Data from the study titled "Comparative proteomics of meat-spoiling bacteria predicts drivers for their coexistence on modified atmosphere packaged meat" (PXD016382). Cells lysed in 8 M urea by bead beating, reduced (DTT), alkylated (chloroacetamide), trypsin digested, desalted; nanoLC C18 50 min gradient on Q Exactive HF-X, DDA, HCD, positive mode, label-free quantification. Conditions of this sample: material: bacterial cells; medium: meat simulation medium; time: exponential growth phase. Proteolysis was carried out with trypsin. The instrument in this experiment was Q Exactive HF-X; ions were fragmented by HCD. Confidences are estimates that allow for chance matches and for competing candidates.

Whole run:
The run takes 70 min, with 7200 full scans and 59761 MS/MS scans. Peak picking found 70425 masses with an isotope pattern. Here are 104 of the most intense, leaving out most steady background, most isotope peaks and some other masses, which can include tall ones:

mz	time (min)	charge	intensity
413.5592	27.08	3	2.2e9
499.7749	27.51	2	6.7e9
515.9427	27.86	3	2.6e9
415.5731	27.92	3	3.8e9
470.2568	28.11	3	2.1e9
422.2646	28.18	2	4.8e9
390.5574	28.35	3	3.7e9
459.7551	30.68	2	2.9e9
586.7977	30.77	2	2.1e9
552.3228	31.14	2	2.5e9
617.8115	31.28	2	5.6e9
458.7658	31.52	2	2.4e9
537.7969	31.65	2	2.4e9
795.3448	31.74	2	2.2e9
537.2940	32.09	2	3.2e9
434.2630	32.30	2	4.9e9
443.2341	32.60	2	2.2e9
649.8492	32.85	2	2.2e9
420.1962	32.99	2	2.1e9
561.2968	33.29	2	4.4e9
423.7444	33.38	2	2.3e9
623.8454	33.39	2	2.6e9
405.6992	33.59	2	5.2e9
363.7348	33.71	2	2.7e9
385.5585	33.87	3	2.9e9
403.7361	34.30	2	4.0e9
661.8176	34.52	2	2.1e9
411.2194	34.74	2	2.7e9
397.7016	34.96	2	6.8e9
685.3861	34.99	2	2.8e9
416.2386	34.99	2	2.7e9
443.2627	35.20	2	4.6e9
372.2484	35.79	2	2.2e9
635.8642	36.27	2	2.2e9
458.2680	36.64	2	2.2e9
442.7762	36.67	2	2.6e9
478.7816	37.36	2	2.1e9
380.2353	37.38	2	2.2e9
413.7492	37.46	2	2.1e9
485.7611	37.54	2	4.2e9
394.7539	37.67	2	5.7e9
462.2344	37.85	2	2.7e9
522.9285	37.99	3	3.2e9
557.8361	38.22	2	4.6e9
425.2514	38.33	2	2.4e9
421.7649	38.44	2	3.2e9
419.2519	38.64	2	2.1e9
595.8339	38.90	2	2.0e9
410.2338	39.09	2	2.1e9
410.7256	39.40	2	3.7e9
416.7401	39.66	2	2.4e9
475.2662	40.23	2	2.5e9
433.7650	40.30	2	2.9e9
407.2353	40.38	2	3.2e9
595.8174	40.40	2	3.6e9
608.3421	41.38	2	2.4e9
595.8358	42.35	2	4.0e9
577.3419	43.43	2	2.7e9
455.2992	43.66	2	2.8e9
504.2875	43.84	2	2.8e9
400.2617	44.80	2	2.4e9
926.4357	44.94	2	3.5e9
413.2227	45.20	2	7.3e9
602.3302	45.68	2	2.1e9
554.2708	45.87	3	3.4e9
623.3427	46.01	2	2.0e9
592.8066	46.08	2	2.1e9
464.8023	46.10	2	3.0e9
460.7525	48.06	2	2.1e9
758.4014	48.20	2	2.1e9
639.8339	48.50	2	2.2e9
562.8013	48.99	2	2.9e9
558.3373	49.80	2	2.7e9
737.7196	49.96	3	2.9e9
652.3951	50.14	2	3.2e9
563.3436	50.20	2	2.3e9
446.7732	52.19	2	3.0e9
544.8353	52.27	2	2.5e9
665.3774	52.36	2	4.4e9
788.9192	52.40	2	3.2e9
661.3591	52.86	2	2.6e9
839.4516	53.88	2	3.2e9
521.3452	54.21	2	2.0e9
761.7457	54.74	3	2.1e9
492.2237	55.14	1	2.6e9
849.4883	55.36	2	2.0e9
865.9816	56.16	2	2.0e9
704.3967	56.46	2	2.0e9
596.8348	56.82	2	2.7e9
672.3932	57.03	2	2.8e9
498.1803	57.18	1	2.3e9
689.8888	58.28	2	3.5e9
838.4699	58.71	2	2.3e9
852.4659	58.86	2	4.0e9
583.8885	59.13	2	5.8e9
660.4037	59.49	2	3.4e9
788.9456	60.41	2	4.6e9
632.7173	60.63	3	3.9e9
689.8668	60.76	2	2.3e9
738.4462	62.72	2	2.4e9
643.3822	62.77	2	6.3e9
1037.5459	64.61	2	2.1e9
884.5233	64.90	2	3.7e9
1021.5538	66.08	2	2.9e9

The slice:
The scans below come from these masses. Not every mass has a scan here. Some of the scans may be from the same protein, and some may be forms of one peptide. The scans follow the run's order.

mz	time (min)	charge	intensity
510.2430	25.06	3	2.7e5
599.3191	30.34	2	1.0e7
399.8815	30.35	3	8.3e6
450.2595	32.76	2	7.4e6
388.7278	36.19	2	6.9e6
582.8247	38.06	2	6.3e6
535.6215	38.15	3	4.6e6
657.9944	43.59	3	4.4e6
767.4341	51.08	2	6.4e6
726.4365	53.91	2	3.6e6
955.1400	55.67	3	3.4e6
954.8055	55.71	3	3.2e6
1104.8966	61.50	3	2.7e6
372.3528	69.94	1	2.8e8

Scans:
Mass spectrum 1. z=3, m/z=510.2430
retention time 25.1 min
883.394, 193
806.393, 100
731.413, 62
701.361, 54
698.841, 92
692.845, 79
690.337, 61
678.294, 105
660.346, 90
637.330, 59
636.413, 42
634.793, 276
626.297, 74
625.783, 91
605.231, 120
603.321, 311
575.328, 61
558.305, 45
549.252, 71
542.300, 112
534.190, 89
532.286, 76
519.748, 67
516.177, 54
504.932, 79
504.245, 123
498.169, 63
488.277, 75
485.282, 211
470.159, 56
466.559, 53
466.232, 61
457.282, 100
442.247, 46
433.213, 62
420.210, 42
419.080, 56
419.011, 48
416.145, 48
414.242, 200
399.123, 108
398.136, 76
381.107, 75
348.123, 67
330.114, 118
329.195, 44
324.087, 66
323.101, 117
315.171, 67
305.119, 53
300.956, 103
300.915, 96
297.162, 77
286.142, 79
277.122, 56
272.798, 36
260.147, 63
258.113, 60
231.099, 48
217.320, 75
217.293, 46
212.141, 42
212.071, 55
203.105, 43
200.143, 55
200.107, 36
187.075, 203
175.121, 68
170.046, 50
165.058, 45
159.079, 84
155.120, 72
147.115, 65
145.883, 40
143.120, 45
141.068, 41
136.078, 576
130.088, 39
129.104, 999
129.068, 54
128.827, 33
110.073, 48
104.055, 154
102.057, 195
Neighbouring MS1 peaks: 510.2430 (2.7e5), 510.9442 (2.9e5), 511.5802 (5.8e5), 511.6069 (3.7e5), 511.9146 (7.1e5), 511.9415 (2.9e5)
Leading candidate: MKTETMKEENMR selected as M+1
P(correct): 0.90
Source protein: Putative membrane protein, phosphotransferase activity (BTBSAS_40145, A0A2X0QE44)
Fragment ions: immonium E = 102.057 | immonium M = 104.055 | y(1) = 175.121 | b(2) = 260.147 | y(3) = 420.210 | y(11)^3 = 466.232 | y(8)^2 = 519.748 | y(4) = 549.252 | y(10)-H2O^2 = 625.783 | y(10)^2 = 634.793 | y(5) = 678.294 | y(11)^2 = 698.841 | y(6) = 806.393

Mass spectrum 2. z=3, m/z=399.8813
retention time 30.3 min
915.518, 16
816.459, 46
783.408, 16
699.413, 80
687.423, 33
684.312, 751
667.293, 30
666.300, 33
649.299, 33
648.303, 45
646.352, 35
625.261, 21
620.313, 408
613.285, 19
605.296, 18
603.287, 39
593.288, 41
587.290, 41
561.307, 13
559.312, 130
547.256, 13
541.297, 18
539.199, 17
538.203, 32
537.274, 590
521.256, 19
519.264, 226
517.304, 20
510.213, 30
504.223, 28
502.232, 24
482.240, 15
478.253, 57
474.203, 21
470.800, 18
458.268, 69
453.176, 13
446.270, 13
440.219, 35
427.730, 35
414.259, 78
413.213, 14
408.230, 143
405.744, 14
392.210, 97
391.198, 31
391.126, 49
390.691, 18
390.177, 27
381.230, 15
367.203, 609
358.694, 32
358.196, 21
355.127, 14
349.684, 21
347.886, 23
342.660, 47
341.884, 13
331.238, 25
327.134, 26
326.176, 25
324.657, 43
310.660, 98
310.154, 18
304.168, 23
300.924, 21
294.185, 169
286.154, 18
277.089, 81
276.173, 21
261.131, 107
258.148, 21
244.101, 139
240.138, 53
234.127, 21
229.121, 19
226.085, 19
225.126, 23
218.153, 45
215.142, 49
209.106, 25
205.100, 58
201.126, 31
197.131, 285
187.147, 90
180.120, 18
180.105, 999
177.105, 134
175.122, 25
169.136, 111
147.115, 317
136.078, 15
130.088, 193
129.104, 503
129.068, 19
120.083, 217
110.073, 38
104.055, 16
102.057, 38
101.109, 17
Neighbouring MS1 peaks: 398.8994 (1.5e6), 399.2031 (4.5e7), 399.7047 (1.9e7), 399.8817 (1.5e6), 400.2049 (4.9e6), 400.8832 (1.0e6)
Leading candidate: ELTAHEADIAK
P(correct): 0.90
Source protein: Ferredoxin--NADP reductase (BTBSAS_10012, A0A1D2KSF8)
Fragment ions: immonium K = 101.109 | a(1) = 102.057 | immonium H = 110.073 | y(1)-H2O = 129.104 | y(1)-NH3 = 130.088 | y(1) = 147.115 | y(2)-NH3 = 201.126 | a(2) = 215.142 | y(2) = 218.153 | b(2)-H2O = 225.126 | b(3)-H2O = 326.176 | y(3) = 331.238 | y(7)^2 = 392.210 | y(8)^2 = 427.730 | y(4) = 446.270 | y(9)^2 = 478.253 | y(5) = 517.304 | y(6) = 646.352 | y(7) = 783.408

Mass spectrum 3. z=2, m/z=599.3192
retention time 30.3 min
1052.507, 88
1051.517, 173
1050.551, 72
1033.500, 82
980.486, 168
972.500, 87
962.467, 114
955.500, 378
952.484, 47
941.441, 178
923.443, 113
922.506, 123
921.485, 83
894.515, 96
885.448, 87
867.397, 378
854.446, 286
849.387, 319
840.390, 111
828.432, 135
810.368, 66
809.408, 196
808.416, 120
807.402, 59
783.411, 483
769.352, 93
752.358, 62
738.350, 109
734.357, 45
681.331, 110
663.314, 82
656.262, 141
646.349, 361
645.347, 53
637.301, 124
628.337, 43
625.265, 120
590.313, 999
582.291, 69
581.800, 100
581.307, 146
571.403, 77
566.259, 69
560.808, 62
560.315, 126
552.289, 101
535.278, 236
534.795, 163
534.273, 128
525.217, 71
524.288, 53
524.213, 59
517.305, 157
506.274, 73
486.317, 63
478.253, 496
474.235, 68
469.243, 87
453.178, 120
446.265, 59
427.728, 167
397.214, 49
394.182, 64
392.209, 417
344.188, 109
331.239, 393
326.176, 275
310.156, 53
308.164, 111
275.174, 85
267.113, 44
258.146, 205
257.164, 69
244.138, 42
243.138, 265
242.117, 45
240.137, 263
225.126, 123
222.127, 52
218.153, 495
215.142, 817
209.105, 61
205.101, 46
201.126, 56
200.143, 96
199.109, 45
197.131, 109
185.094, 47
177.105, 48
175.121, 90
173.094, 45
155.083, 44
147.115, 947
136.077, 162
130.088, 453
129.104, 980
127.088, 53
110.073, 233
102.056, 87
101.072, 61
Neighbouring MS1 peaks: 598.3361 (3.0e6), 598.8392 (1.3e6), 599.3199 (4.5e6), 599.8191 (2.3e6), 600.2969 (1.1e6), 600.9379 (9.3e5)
Same neutral mass as scan 2, in a different charge state and at about the same time. Recurring here: that scan's y(3), y(4), y(5), y(6), y(7), y(7)^2, y(8)^2 and y(9)^2.
Leading candidate: ELTAHEADIAK
P(correct): 0.99
Source protein: Ferredoxin--NADP reductase (BTBSAS_10012, A0A1D2KSF8)
Fragment ions: a(1) = 102.056 | immonium H = 110.073 | y(1)-H2O = 129.104 | y(1)-NH3 = 130.088 | y(1) = 147.115 | internal-TA-H2O = 155.083 | internal-TA = 173.094 | y(2)-H2O = 200.143 | y(2)-NH3 = 201.126 | internal-AH = 209.105 | a(2) = 215.142 | y(2) = 218.153 | b(2)-H2O = 225.126 | b(2) = 243.138 | internal-HE = 267.113 | internal-TAH = 310.156 | b(3)-H2O = 326.176 | y(3) = 331.239 | b(3) = 344.188 | y(7)^2 = 392.209 | b(4)-H2O = 397.214 | y(8)^2 = 427.728 | y(4) = 446.265 | internal-HEAD = 453.178 | y(9)-H2O^2 = 469.243 | y(9)^2 = 478.253 | y(5) = 517.305 | a(5) = 524.288 | b(5)-H2O = 534.273 | y(10)^2 = 534.795 | b(5) = 552.289 | precursor-H2O^2 = 590.313 | y(6)-H2O = 628.337 | y(6) = 646.349 | b(6)-H2O = 663.314 | b(6) = 681.331 | b(7)-H2O = 734.357 | y(7) = 783.411 | b(8)-H2O = 849.387 | y(8) = 854.446 | b(8) = 867.397 | a(9) = 952.484 | y(9) = 955.500 | b(9)-H2O = 962.467 | b(9) = 980.486 | b(10)-H2O = 1033.500 | b(10) = 1051.517

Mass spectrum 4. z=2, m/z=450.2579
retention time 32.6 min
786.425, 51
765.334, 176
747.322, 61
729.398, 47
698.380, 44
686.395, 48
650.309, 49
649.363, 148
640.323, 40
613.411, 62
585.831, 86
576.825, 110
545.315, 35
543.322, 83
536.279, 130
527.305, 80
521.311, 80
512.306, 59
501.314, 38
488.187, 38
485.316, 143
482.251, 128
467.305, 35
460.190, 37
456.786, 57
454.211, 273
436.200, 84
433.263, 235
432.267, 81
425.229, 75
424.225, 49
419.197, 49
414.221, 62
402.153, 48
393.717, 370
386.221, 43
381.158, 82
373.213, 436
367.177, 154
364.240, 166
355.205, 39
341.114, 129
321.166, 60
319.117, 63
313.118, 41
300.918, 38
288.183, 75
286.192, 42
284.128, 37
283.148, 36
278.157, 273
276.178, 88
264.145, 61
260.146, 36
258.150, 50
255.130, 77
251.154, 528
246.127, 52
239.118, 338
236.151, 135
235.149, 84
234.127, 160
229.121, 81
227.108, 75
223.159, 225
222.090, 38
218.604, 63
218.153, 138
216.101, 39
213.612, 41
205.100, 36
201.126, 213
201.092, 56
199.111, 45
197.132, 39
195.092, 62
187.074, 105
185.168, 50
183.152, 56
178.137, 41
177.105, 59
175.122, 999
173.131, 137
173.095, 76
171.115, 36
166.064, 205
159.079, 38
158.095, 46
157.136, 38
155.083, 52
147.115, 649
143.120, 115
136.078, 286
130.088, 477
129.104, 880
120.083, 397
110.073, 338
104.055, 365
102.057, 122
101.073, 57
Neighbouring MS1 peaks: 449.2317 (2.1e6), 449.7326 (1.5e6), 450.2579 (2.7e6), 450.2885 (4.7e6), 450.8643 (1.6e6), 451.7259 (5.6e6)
Leading candidate: LHIYPEK
P(correct): 0.99
Source protein: Ferredoxin--NADP reductase (BTBSAS_10012, A0A1D2KSF8)
Fragment ions: immonium E = 102.057 | immonium H = 110.073 | y(1)-H2O = 129.104 | y(1)-NH3 = 130.088 | immonium Y = 136.078 | y(1) = 147.115 | a(2) = 223.159 | b(2) = 251.154 | y(2)-H2O = 258.150 | y(3)-H2O = 355.205 | b(3) = 364.240 | y(3) = 373.213 | y(6)^2 = 393.717 | internal-HIY = 414.221 | b(4) = 527.305 | y(4) = 536.279 | y(5) = 649.363 | y(6) = 786.425

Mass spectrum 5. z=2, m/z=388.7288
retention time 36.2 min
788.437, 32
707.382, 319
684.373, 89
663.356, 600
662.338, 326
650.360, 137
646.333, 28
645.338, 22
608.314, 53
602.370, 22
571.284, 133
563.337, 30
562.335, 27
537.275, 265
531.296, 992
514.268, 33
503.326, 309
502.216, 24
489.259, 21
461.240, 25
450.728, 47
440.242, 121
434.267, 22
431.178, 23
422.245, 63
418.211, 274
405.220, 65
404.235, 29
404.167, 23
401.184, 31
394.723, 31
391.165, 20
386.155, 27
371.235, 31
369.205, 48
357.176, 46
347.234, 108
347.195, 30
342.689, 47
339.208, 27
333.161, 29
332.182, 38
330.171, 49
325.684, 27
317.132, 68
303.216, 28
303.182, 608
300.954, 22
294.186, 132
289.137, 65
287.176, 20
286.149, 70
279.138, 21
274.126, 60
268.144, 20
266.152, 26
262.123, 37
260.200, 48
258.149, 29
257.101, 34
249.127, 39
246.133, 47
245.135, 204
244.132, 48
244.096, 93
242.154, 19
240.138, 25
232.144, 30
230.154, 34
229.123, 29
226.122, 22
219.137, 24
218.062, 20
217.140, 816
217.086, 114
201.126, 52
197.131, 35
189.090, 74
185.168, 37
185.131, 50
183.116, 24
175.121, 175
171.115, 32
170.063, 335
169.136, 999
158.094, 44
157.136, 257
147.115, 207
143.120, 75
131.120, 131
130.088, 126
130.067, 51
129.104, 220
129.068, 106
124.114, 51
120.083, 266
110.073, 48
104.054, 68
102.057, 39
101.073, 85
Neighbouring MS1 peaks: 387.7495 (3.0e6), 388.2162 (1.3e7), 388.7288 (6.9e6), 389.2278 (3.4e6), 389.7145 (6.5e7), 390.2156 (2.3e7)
Leading candidate: IC[Carbamidomethyl]GVSLK
P(correct): 0.90
Source protein: Ferredoxin--NADP reductase (BTBSAS_10012, A0A1D2KSF8)
Fragment ions: y(1)-H2O = 129.104 | y(1)-NH3 = 130.088 | y(1) = 147.115 | a(2) = 246.133 | y(2) = 260.200 | b(2) = 274.126 | y(6)^2 = 332.182 | y(3) = 347.234 | y(5) = 503.326 | y(6)-NH3 = 646.333 | y(6) = 663.356
Further peaks fit a co-eluting peptide: AGLDQFK [z=2] - b(2) = 129.068 | b(3) = 242.154 | y(2) = 294.186 | y(3) = 422.245 | y(4) = 537.275 | y(5) = 650.360 | y(6) = 707.382

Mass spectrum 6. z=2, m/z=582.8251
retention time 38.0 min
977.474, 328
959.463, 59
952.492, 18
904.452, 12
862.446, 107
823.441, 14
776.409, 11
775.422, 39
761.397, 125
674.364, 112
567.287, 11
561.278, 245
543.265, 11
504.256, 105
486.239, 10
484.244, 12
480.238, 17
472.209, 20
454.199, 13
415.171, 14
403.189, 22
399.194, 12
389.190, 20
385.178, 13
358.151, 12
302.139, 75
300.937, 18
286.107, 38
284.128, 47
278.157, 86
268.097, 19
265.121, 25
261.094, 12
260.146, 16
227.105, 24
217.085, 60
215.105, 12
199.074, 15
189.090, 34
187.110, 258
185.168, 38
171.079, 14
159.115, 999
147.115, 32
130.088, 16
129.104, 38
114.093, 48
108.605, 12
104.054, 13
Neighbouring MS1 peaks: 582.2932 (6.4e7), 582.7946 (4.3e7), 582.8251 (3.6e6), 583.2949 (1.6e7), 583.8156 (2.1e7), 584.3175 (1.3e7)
Leading candidate: VIEYQASLGGK
P(correct): 0.90
Source protein: Ferredoxin--NADP reductase (BTBSAS_10012, A0A1D2KSF8)
Fragment ions: y(1)-NH3 = 130.088 | y(1) = 147.115 | a(2) = 185.168 | y(2)-NH3 = 187.110 | y(8) = 823.441 | y(9) = 952.492

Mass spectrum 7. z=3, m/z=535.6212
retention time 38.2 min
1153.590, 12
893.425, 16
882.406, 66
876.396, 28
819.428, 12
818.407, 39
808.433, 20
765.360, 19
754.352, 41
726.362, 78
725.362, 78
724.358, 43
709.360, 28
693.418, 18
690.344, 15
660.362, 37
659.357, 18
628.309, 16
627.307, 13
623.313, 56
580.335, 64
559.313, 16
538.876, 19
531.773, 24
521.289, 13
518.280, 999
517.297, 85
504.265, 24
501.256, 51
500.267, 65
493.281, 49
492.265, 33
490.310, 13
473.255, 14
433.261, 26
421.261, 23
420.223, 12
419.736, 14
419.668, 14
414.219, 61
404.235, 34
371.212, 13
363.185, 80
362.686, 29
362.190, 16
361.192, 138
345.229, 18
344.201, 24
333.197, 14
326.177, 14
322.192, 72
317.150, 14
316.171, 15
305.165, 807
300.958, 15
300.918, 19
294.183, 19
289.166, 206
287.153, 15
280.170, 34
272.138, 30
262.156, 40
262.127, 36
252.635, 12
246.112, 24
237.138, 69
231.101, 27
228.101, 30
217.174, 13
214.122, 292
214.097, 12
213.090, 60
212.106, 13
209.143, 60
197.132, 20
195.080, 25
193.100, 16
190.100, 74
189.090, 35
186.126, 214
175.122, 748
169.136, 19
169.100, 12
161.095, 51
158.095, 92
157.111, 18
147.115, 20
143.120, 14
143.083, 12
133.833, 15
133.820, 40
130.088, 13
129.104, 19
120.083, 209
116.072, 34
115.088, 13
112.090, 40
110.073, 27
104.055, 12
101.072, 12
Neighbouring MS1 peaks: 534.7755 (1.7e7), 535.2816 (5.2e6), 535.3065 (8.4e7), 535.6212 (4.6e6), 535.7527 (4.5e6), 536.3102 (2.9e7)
Leading candidate: unidentified

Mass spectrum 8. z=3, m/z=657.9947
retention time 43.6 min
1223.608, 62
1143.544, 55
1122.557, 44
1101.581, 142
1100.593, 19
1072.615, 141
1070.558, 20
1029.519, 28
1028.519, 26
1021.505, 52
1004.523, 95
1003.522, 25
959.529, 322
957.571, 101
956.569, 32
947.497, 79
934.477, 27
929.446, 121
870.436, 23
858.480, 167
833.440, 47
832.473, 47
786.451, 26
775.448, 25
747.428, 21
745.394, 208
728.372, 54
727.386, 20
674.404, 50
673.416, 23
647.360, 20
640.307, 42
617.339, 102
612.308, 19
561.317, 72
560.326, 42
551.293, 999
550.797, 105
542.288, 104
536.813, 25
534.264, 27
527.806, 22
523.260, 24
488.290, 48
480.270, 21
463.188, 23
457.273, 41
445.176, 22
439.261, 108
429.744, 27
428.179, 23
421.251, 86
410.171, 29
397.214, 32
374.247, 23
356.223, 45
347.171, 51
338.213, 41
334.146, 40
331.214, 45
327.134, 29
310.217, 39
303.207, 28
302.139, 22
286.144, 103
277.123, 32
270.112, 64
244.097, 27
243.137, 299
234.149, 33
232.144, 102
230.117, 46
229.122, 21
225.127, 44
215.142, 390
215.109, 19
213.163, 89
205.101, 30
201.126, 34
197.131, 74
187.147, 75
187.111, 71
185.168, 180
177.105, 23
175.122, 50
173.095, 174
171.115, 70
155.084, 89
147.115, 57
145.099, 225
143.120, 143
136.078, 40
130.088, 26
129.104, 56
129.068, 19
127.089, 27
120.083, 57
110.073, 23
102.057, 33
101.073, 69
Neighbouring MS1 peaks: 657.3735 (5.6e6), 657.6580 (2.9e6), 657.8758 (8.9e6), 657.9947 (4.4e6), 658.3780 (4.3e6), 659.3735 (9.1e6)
Leading candidate: TAEGFEITTSTGEIHYSK selected as M+1
P(correct): 0.90
Source protein: Ferredoxin--NADP reductase (BTBSAS_10012, A0A1D2KSF8)
Fragment ions: immonium E = 102.057 | immonium H = 110.073 | immonium F = 120.083 | y(1)-H2O = 129.104 | y(1)-NH3 = 130.088 | immonium Y = 136.078 | a(2) = 145.099 | y(1) = 147.115 | b(2)-H2O = 155.084 | b(2) = 173.095 | y(2) = 234.149 | b(3) = 302.139 | y(3) = 397.214 | y(11)^2 = 612.308 | y(5) = 647.360 | y(8) = 934.477 | y(9) = 1021.505 | y(10) = 1122.557 | y(11) = 1223.608

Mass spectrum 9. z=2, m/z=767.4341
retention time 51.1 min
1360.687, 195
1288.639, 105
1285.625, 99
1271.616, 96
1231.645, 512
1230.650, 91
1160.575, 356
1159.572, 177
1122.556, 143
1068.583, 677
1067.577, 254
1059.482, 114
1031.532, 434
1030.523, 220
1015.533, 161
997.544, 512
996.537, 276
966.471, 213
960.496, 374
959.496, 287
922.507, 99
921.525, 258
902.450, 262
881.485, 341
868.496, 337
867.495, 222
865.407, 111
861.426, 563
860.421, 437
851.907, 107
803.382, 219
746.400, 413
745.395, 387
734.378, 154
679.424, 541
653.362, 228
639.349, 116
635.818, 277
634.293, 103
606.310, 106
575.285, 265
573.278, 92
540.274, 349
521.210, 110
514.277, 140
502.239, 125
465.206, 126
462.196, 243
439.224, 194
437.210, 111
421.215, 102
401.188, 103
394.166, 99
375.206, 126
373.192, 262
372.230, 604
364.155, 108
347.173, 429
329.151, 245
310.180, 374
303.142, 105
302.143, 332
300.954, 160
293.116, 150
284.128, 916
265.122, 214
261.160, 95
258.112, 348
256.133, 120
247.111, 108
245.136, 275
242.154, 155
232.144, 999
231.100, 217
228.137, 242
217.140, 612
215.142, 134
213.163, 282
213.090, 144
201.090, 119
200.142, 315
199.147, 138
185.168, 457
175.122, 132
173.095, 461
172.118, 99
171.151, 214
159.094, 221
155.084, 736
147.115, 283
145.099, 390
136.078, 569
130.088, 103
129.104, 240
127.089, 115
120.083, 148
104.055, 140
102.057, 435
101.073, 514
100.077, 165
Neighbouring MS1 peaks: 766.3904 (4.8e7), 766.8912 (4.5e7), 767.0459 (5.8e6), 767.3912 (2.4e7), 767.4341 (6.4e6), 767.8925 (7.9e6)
Leading candidate: IVWDVGGQPPIPAGK
P(correct): 0.90
Source protein: Ferredoxin--NADP reductase (BTBSAS_10012, A0A1D2KSF8)
Fragment ions: immonium Q = 101.073 | y(1)-H2O = 129.104 | y(1)-NH3 = 130.088 | y(1) = 147.115 | immonium W = 159.094 | a(2) = 185.168 | b(2) = 213.163 | y(4) = 372.230 | b(4) = 514.277 | y(7) = 679.424 | y(10) = 921.525
Further peaks fit a co-eluting peptide: ATEYAETLLTEYK [z=2] - b(2) = 173.095 | y(2) = 310.180 | y(3) = 439.224 | b(4) = 465.206 | y(4) = 540.274 | y(5) = 653.362 | y(7) = 867.495 | y(8) = 996.537 | y(9) = 1067.577 | y(10) = 1230.650

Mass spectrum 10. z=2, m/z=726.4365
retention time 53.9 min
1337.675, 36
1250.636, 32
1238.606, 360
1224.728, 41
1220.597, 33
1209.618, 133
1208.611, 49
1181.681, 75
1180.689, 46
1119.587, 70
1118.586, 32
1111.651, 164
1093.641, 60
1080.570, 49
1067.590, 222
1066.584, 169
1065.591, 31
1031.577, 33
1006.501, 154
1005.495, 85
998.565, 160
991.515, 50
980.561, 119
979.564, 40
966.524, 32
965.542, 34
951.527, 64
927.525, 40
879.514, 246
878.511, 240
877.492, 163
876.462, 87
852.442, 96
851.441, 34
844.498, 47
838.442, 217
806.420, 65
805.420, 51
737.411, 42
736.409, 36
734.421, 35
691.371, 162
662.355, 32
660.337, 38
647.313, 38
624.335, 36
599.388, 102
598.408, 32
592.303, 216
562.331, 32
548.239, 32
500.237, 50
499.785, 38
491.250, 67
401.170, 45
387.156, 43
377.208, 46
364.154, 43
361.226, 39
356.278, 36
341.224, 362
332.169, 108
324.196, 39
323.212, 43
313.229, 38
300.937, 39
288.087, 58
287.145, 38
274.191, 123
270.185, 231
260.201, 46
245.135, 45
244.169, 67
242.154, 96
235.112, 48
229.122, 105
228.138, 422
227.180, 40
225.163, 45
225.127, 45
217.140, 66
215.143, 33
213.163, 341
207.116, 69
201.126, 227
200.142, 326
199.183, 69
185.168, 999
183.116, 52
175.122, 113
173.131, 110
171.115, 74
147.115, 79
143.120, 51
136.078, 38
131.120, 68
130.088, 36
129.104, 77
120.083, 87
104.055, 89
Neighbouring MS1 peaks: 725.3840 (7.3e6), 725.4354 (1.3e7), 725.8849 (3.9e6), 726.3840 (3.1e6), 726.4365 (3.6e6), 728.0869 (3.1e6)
Leading candidate: unassigned

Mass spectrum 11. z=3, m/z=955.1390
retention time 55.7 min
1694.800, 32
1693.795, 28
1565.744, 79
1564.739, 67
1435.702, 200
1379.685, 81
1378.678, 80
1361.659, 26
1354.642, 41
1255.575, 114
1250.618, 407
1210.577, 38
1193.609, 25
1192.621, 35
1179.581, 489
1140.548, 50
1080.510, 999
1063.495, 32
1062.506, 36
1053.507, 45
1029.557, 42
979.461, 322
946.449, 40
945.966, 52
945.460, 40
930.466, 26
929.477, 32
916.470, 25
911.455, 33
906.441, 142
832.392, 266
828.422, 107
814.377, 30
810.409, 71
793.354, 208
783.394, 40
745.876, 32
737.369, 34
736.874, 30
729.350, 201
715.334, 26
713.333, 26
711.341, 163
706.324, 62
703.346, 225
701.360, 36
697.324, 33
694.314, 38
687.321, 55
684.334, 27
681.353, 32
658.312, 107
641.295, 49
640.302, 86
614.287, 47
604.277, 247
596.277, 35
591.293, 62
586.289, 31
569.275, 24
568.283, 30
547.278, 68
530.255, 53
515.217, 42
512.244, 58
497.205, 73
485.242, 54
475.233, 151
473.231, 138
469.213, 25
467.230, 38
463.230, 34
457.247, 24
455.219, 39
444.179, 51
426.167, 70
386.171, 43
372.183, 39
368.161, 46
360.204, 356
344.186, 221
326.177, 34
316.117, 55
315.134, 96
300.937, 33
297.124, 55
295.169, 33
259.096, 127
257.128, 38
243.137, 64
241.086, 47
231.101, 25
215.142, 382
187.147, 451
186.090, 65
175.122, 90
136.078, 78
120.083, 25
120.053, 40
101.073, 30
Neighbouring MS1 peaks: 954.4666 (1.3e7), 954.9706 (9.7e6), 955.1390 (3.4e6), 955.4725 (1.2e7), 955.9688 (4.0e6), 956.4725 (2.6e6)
Leading candidate: LATNKVEC[Carbamidomethyl]LYNTTVDSFISDQSNSR selected as M+1
P(correct): 0.85
Also possible: LATNKVEC[Carbamidomethyl]LYN[Deamidated]TTVDSFISDQSNSR (prob. 0.05)
Either deamidation, or the instrument picked a heavier isotope.
Source protein: Ferredoxin--NADP reductase (BTBSAS_10012, A0A1D2KSF8)
Fragment ions under the best match: immonium Q = 101.073 | immonium F = 120.083 | immonium Y = 136.078 | y(1) = 175.122 | y(4) = 463.230 | y(5) = 591.293 | y(6) = 706.324 | b(13)-H2O^2 = 745.876 | y(7) = 793.354 | y(8) = 906.441 | b(8) = 916.470 | b(9) = 1029.557 | y(9) = 1053.507 | y(10) = 1140.548 | b(10) = 1192.621 | y(11) = 1255.575 | y(12) = 1354.642

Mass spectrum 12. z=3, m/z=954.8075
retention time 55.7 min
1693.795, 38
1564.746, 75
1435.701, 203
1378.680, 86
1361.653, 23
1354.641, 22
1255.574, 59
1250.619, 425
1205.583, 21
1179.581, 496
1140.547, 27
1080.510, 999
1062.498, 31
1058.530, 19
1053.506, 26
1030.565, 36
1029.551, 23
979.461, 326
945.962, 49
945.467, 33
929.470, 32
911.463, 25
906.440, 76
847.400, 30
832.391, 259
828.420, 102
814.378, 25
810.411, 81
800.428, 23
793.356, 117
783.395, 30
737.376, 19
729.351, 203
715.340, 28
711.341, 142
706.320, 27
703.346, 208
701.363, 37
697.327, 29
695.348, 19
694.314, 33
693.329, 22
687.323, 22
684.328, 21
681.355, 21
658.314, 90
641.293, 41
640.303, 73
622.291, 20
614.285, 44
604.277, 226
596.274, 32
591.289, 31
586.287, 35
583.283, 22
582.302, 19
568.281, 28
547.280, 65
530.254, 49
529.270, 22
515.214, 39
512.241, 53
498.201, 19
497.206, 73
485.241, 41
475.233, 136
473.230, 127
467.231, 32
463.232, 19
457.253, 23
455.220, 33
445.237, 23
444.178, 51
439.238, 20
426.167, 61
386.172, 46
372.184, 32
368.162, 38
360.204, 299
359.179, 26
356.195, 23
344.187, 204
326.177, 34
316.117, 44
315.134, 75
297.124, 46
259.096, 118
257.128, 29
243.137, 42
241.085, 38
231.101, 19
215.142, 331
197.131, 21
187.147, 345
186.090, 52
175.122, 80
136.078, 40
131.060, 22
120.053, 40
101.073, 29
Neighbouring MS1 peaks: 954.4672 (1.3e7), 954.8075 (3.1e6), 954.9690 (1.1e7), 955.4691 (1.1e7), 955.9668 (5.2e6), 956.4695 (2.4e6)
Leading candidate: LATNKVEC[Carbamidomethyl]LYNTTVDSFISDQSNSR
P(correct): 0.85
Also possible: anything else (prob. 0.15)
Source protein: Ferredoxin--NADP reductase (BTBSAS_10012, A0A1D2KSF8)
Fragment ions: immonium Q = 101.073 | immonium Y = 136.078 | y(1) = 175.122 | y(4) = 463.232 | y(5) = 591.289 | b(12)-H2O^2 = 695.348 | y(6) = 706.320 | y(7) = 793.356 | y(8) = 906.440 | b(9) = 1029.551 | y(9) = 1053.506 | y(10) = 1140.547 | y(11) = 1255.574 | y(12) = 1354.641
Further peaks fit a co-eluting peptide: TLEEGQAVTFEVEDGQR [z=2] - b(2) = 215.142 | b(3) = 344.187 | y(3) = 360.204 | b(4) = 473.230 | y(4) = 475.233 | b(5) = 530.254 | y(5) = 604.277 | b(6) = 658.314 | y(6) = 703.346 | b(7) = 729.351 | b(8) = 828.420 | y(7) = 832.391 | b(9) = 929.470 | y(8) = 979.461 | y(9) = 1080.510 | y(10) = 1179.581 | b(11) = 1205.583 | y(11) = 1250.619 | y(12) = 1378.680 | y(13) = 1435.701 | y(14) = 1564.746 | y(15) = 1693.795

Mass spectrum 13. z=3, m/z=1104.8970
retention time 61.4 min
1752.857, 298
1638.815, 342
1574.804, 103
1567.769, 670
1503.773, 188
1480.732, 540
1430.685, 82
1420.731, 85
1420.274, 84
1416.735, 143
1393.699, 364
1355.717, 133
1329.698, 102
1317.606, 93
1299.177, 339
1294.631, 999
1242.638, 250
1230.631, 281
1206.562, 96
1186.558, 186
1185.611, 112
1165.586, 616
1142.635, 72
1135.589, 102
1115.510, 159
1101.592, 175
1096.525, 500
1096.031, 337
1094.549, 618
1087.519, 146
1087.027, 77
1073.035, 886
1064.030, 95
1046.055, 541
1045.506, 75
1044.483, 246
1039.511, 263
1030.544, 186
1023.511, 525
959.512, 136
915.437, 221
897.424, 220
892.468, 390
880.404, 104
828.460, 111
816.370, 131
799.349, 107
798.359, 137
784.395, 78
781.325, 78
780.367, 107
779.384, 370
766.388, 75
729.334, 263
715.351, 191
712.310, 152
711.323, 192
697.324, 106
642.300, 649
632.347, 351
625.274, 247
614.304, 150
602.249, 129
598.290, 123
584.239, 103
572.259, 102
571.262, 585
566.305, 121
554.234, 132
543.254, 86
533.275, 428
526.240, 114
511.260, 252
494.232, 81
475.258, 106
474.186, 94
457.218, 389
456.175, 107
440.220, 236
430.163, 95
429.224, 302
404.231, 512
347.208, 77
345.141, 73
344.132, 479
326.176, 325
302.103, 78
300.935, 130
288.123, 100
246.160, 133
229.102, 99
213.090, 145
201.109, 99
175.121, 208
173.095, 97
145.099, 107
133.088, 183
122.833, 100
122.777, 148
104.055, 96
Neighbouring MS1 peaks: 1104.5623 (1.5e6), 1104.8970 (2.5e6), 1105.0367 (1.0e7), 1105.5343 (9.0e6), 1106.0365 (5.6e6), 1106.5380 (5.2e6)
Leading candidate: TADGEQIIDVDEVIVNHGYEIDNALIEQAK selected as M+1
P(correct): 0.90
Source protein: Ferredoxin--NADP reductase (BTBSAS_10012, A0A1D2KSF8)
Fragment ions: a(2) = 145.099 | b(2) = 173.095 | b(3) = 288.123 | b(4) = 345.141 | b(5)-H2O = 456.175 | b(5) = 474.186 | y(4) = 475.258 | b(6)-H2O = 584.239 | b(6) = 602.249 | b(7)-H2O = 697.324 | y(20)^2 = 1135.589 | y(22)^2 = 1242.638 | y(23)^2 = 1299.177 | y(24)^2 = 1355.717 | b(14)-H2O = 1480.732 | y(27)-H2O^2 = 1503.773

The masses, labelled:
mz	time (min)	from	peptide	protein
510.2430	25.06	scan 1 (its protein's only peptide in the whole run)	MKTETMKEENMR selected as M+1	Putative membrane protein, phosphotransferase activity (A0A2X0QE44) (rests on one peptide)
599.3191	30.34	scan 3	ELTAHEADIAK	Ferredoxin--NADP reductase (A0A1D2KSF8)
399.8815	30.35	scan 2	ELTAHEADIAK	Ferredoxin--NADP reductase (A0A1D2KSF8)
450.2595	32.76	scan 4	LHIYPEK	Ferredoxin--NADP reductase (A0A1D2KSF8)
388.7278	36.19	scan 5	IC[Carbamidomethyl]GVSLK	Ferredoxin--NADP reductase (A0A1D2KSF8)
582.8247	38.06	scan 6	VIEYQASLGGK	Ferredoxin--NADP reductase (A0A1D2KSF8)
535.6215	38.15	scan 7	unknown	-
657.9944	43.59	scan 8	TAEGFEITTSTGEIHYSK selected as M+1	Ferredoxin--NADP reductase (A0A1D2KSF8)
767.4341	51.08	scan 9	IVWDVGGQPPIPAGK	Ferredoxin--NADP reductase (A0A1D2KSF8)
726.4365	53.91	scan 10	unknown	-
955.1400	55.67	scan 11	LATNKVEC[Carbamidomethyl]LYNTTVDSFISDQSNSR selected as M+1	Ferredoxin--NADP reductase (A0A1D2KSF8)
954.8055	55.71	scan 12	LATNKVEC[Carbamidomethyl]LYNTTVDSFISDQSNSR	Ferredoxin--NADP reductase (A0A1D2KSF8)
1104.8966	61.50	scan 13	TADGEQIIDVDEVIVNHGYEIDNALIEQAK selected as M+1	Ferredoxin--NADP reductase (A0A1D2KSF8)
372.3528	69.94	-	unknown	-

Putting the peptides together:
- Scans 2, 3, 4, 5, 6, 8, 9, 11, 12 and 13: 8 peptides of Ferredoxin--NADP reductase (BTBSAS_10012, A0A1D2KSF8). These scans cover residues 34-66, 94-111 and 186-258 of its 344 residues.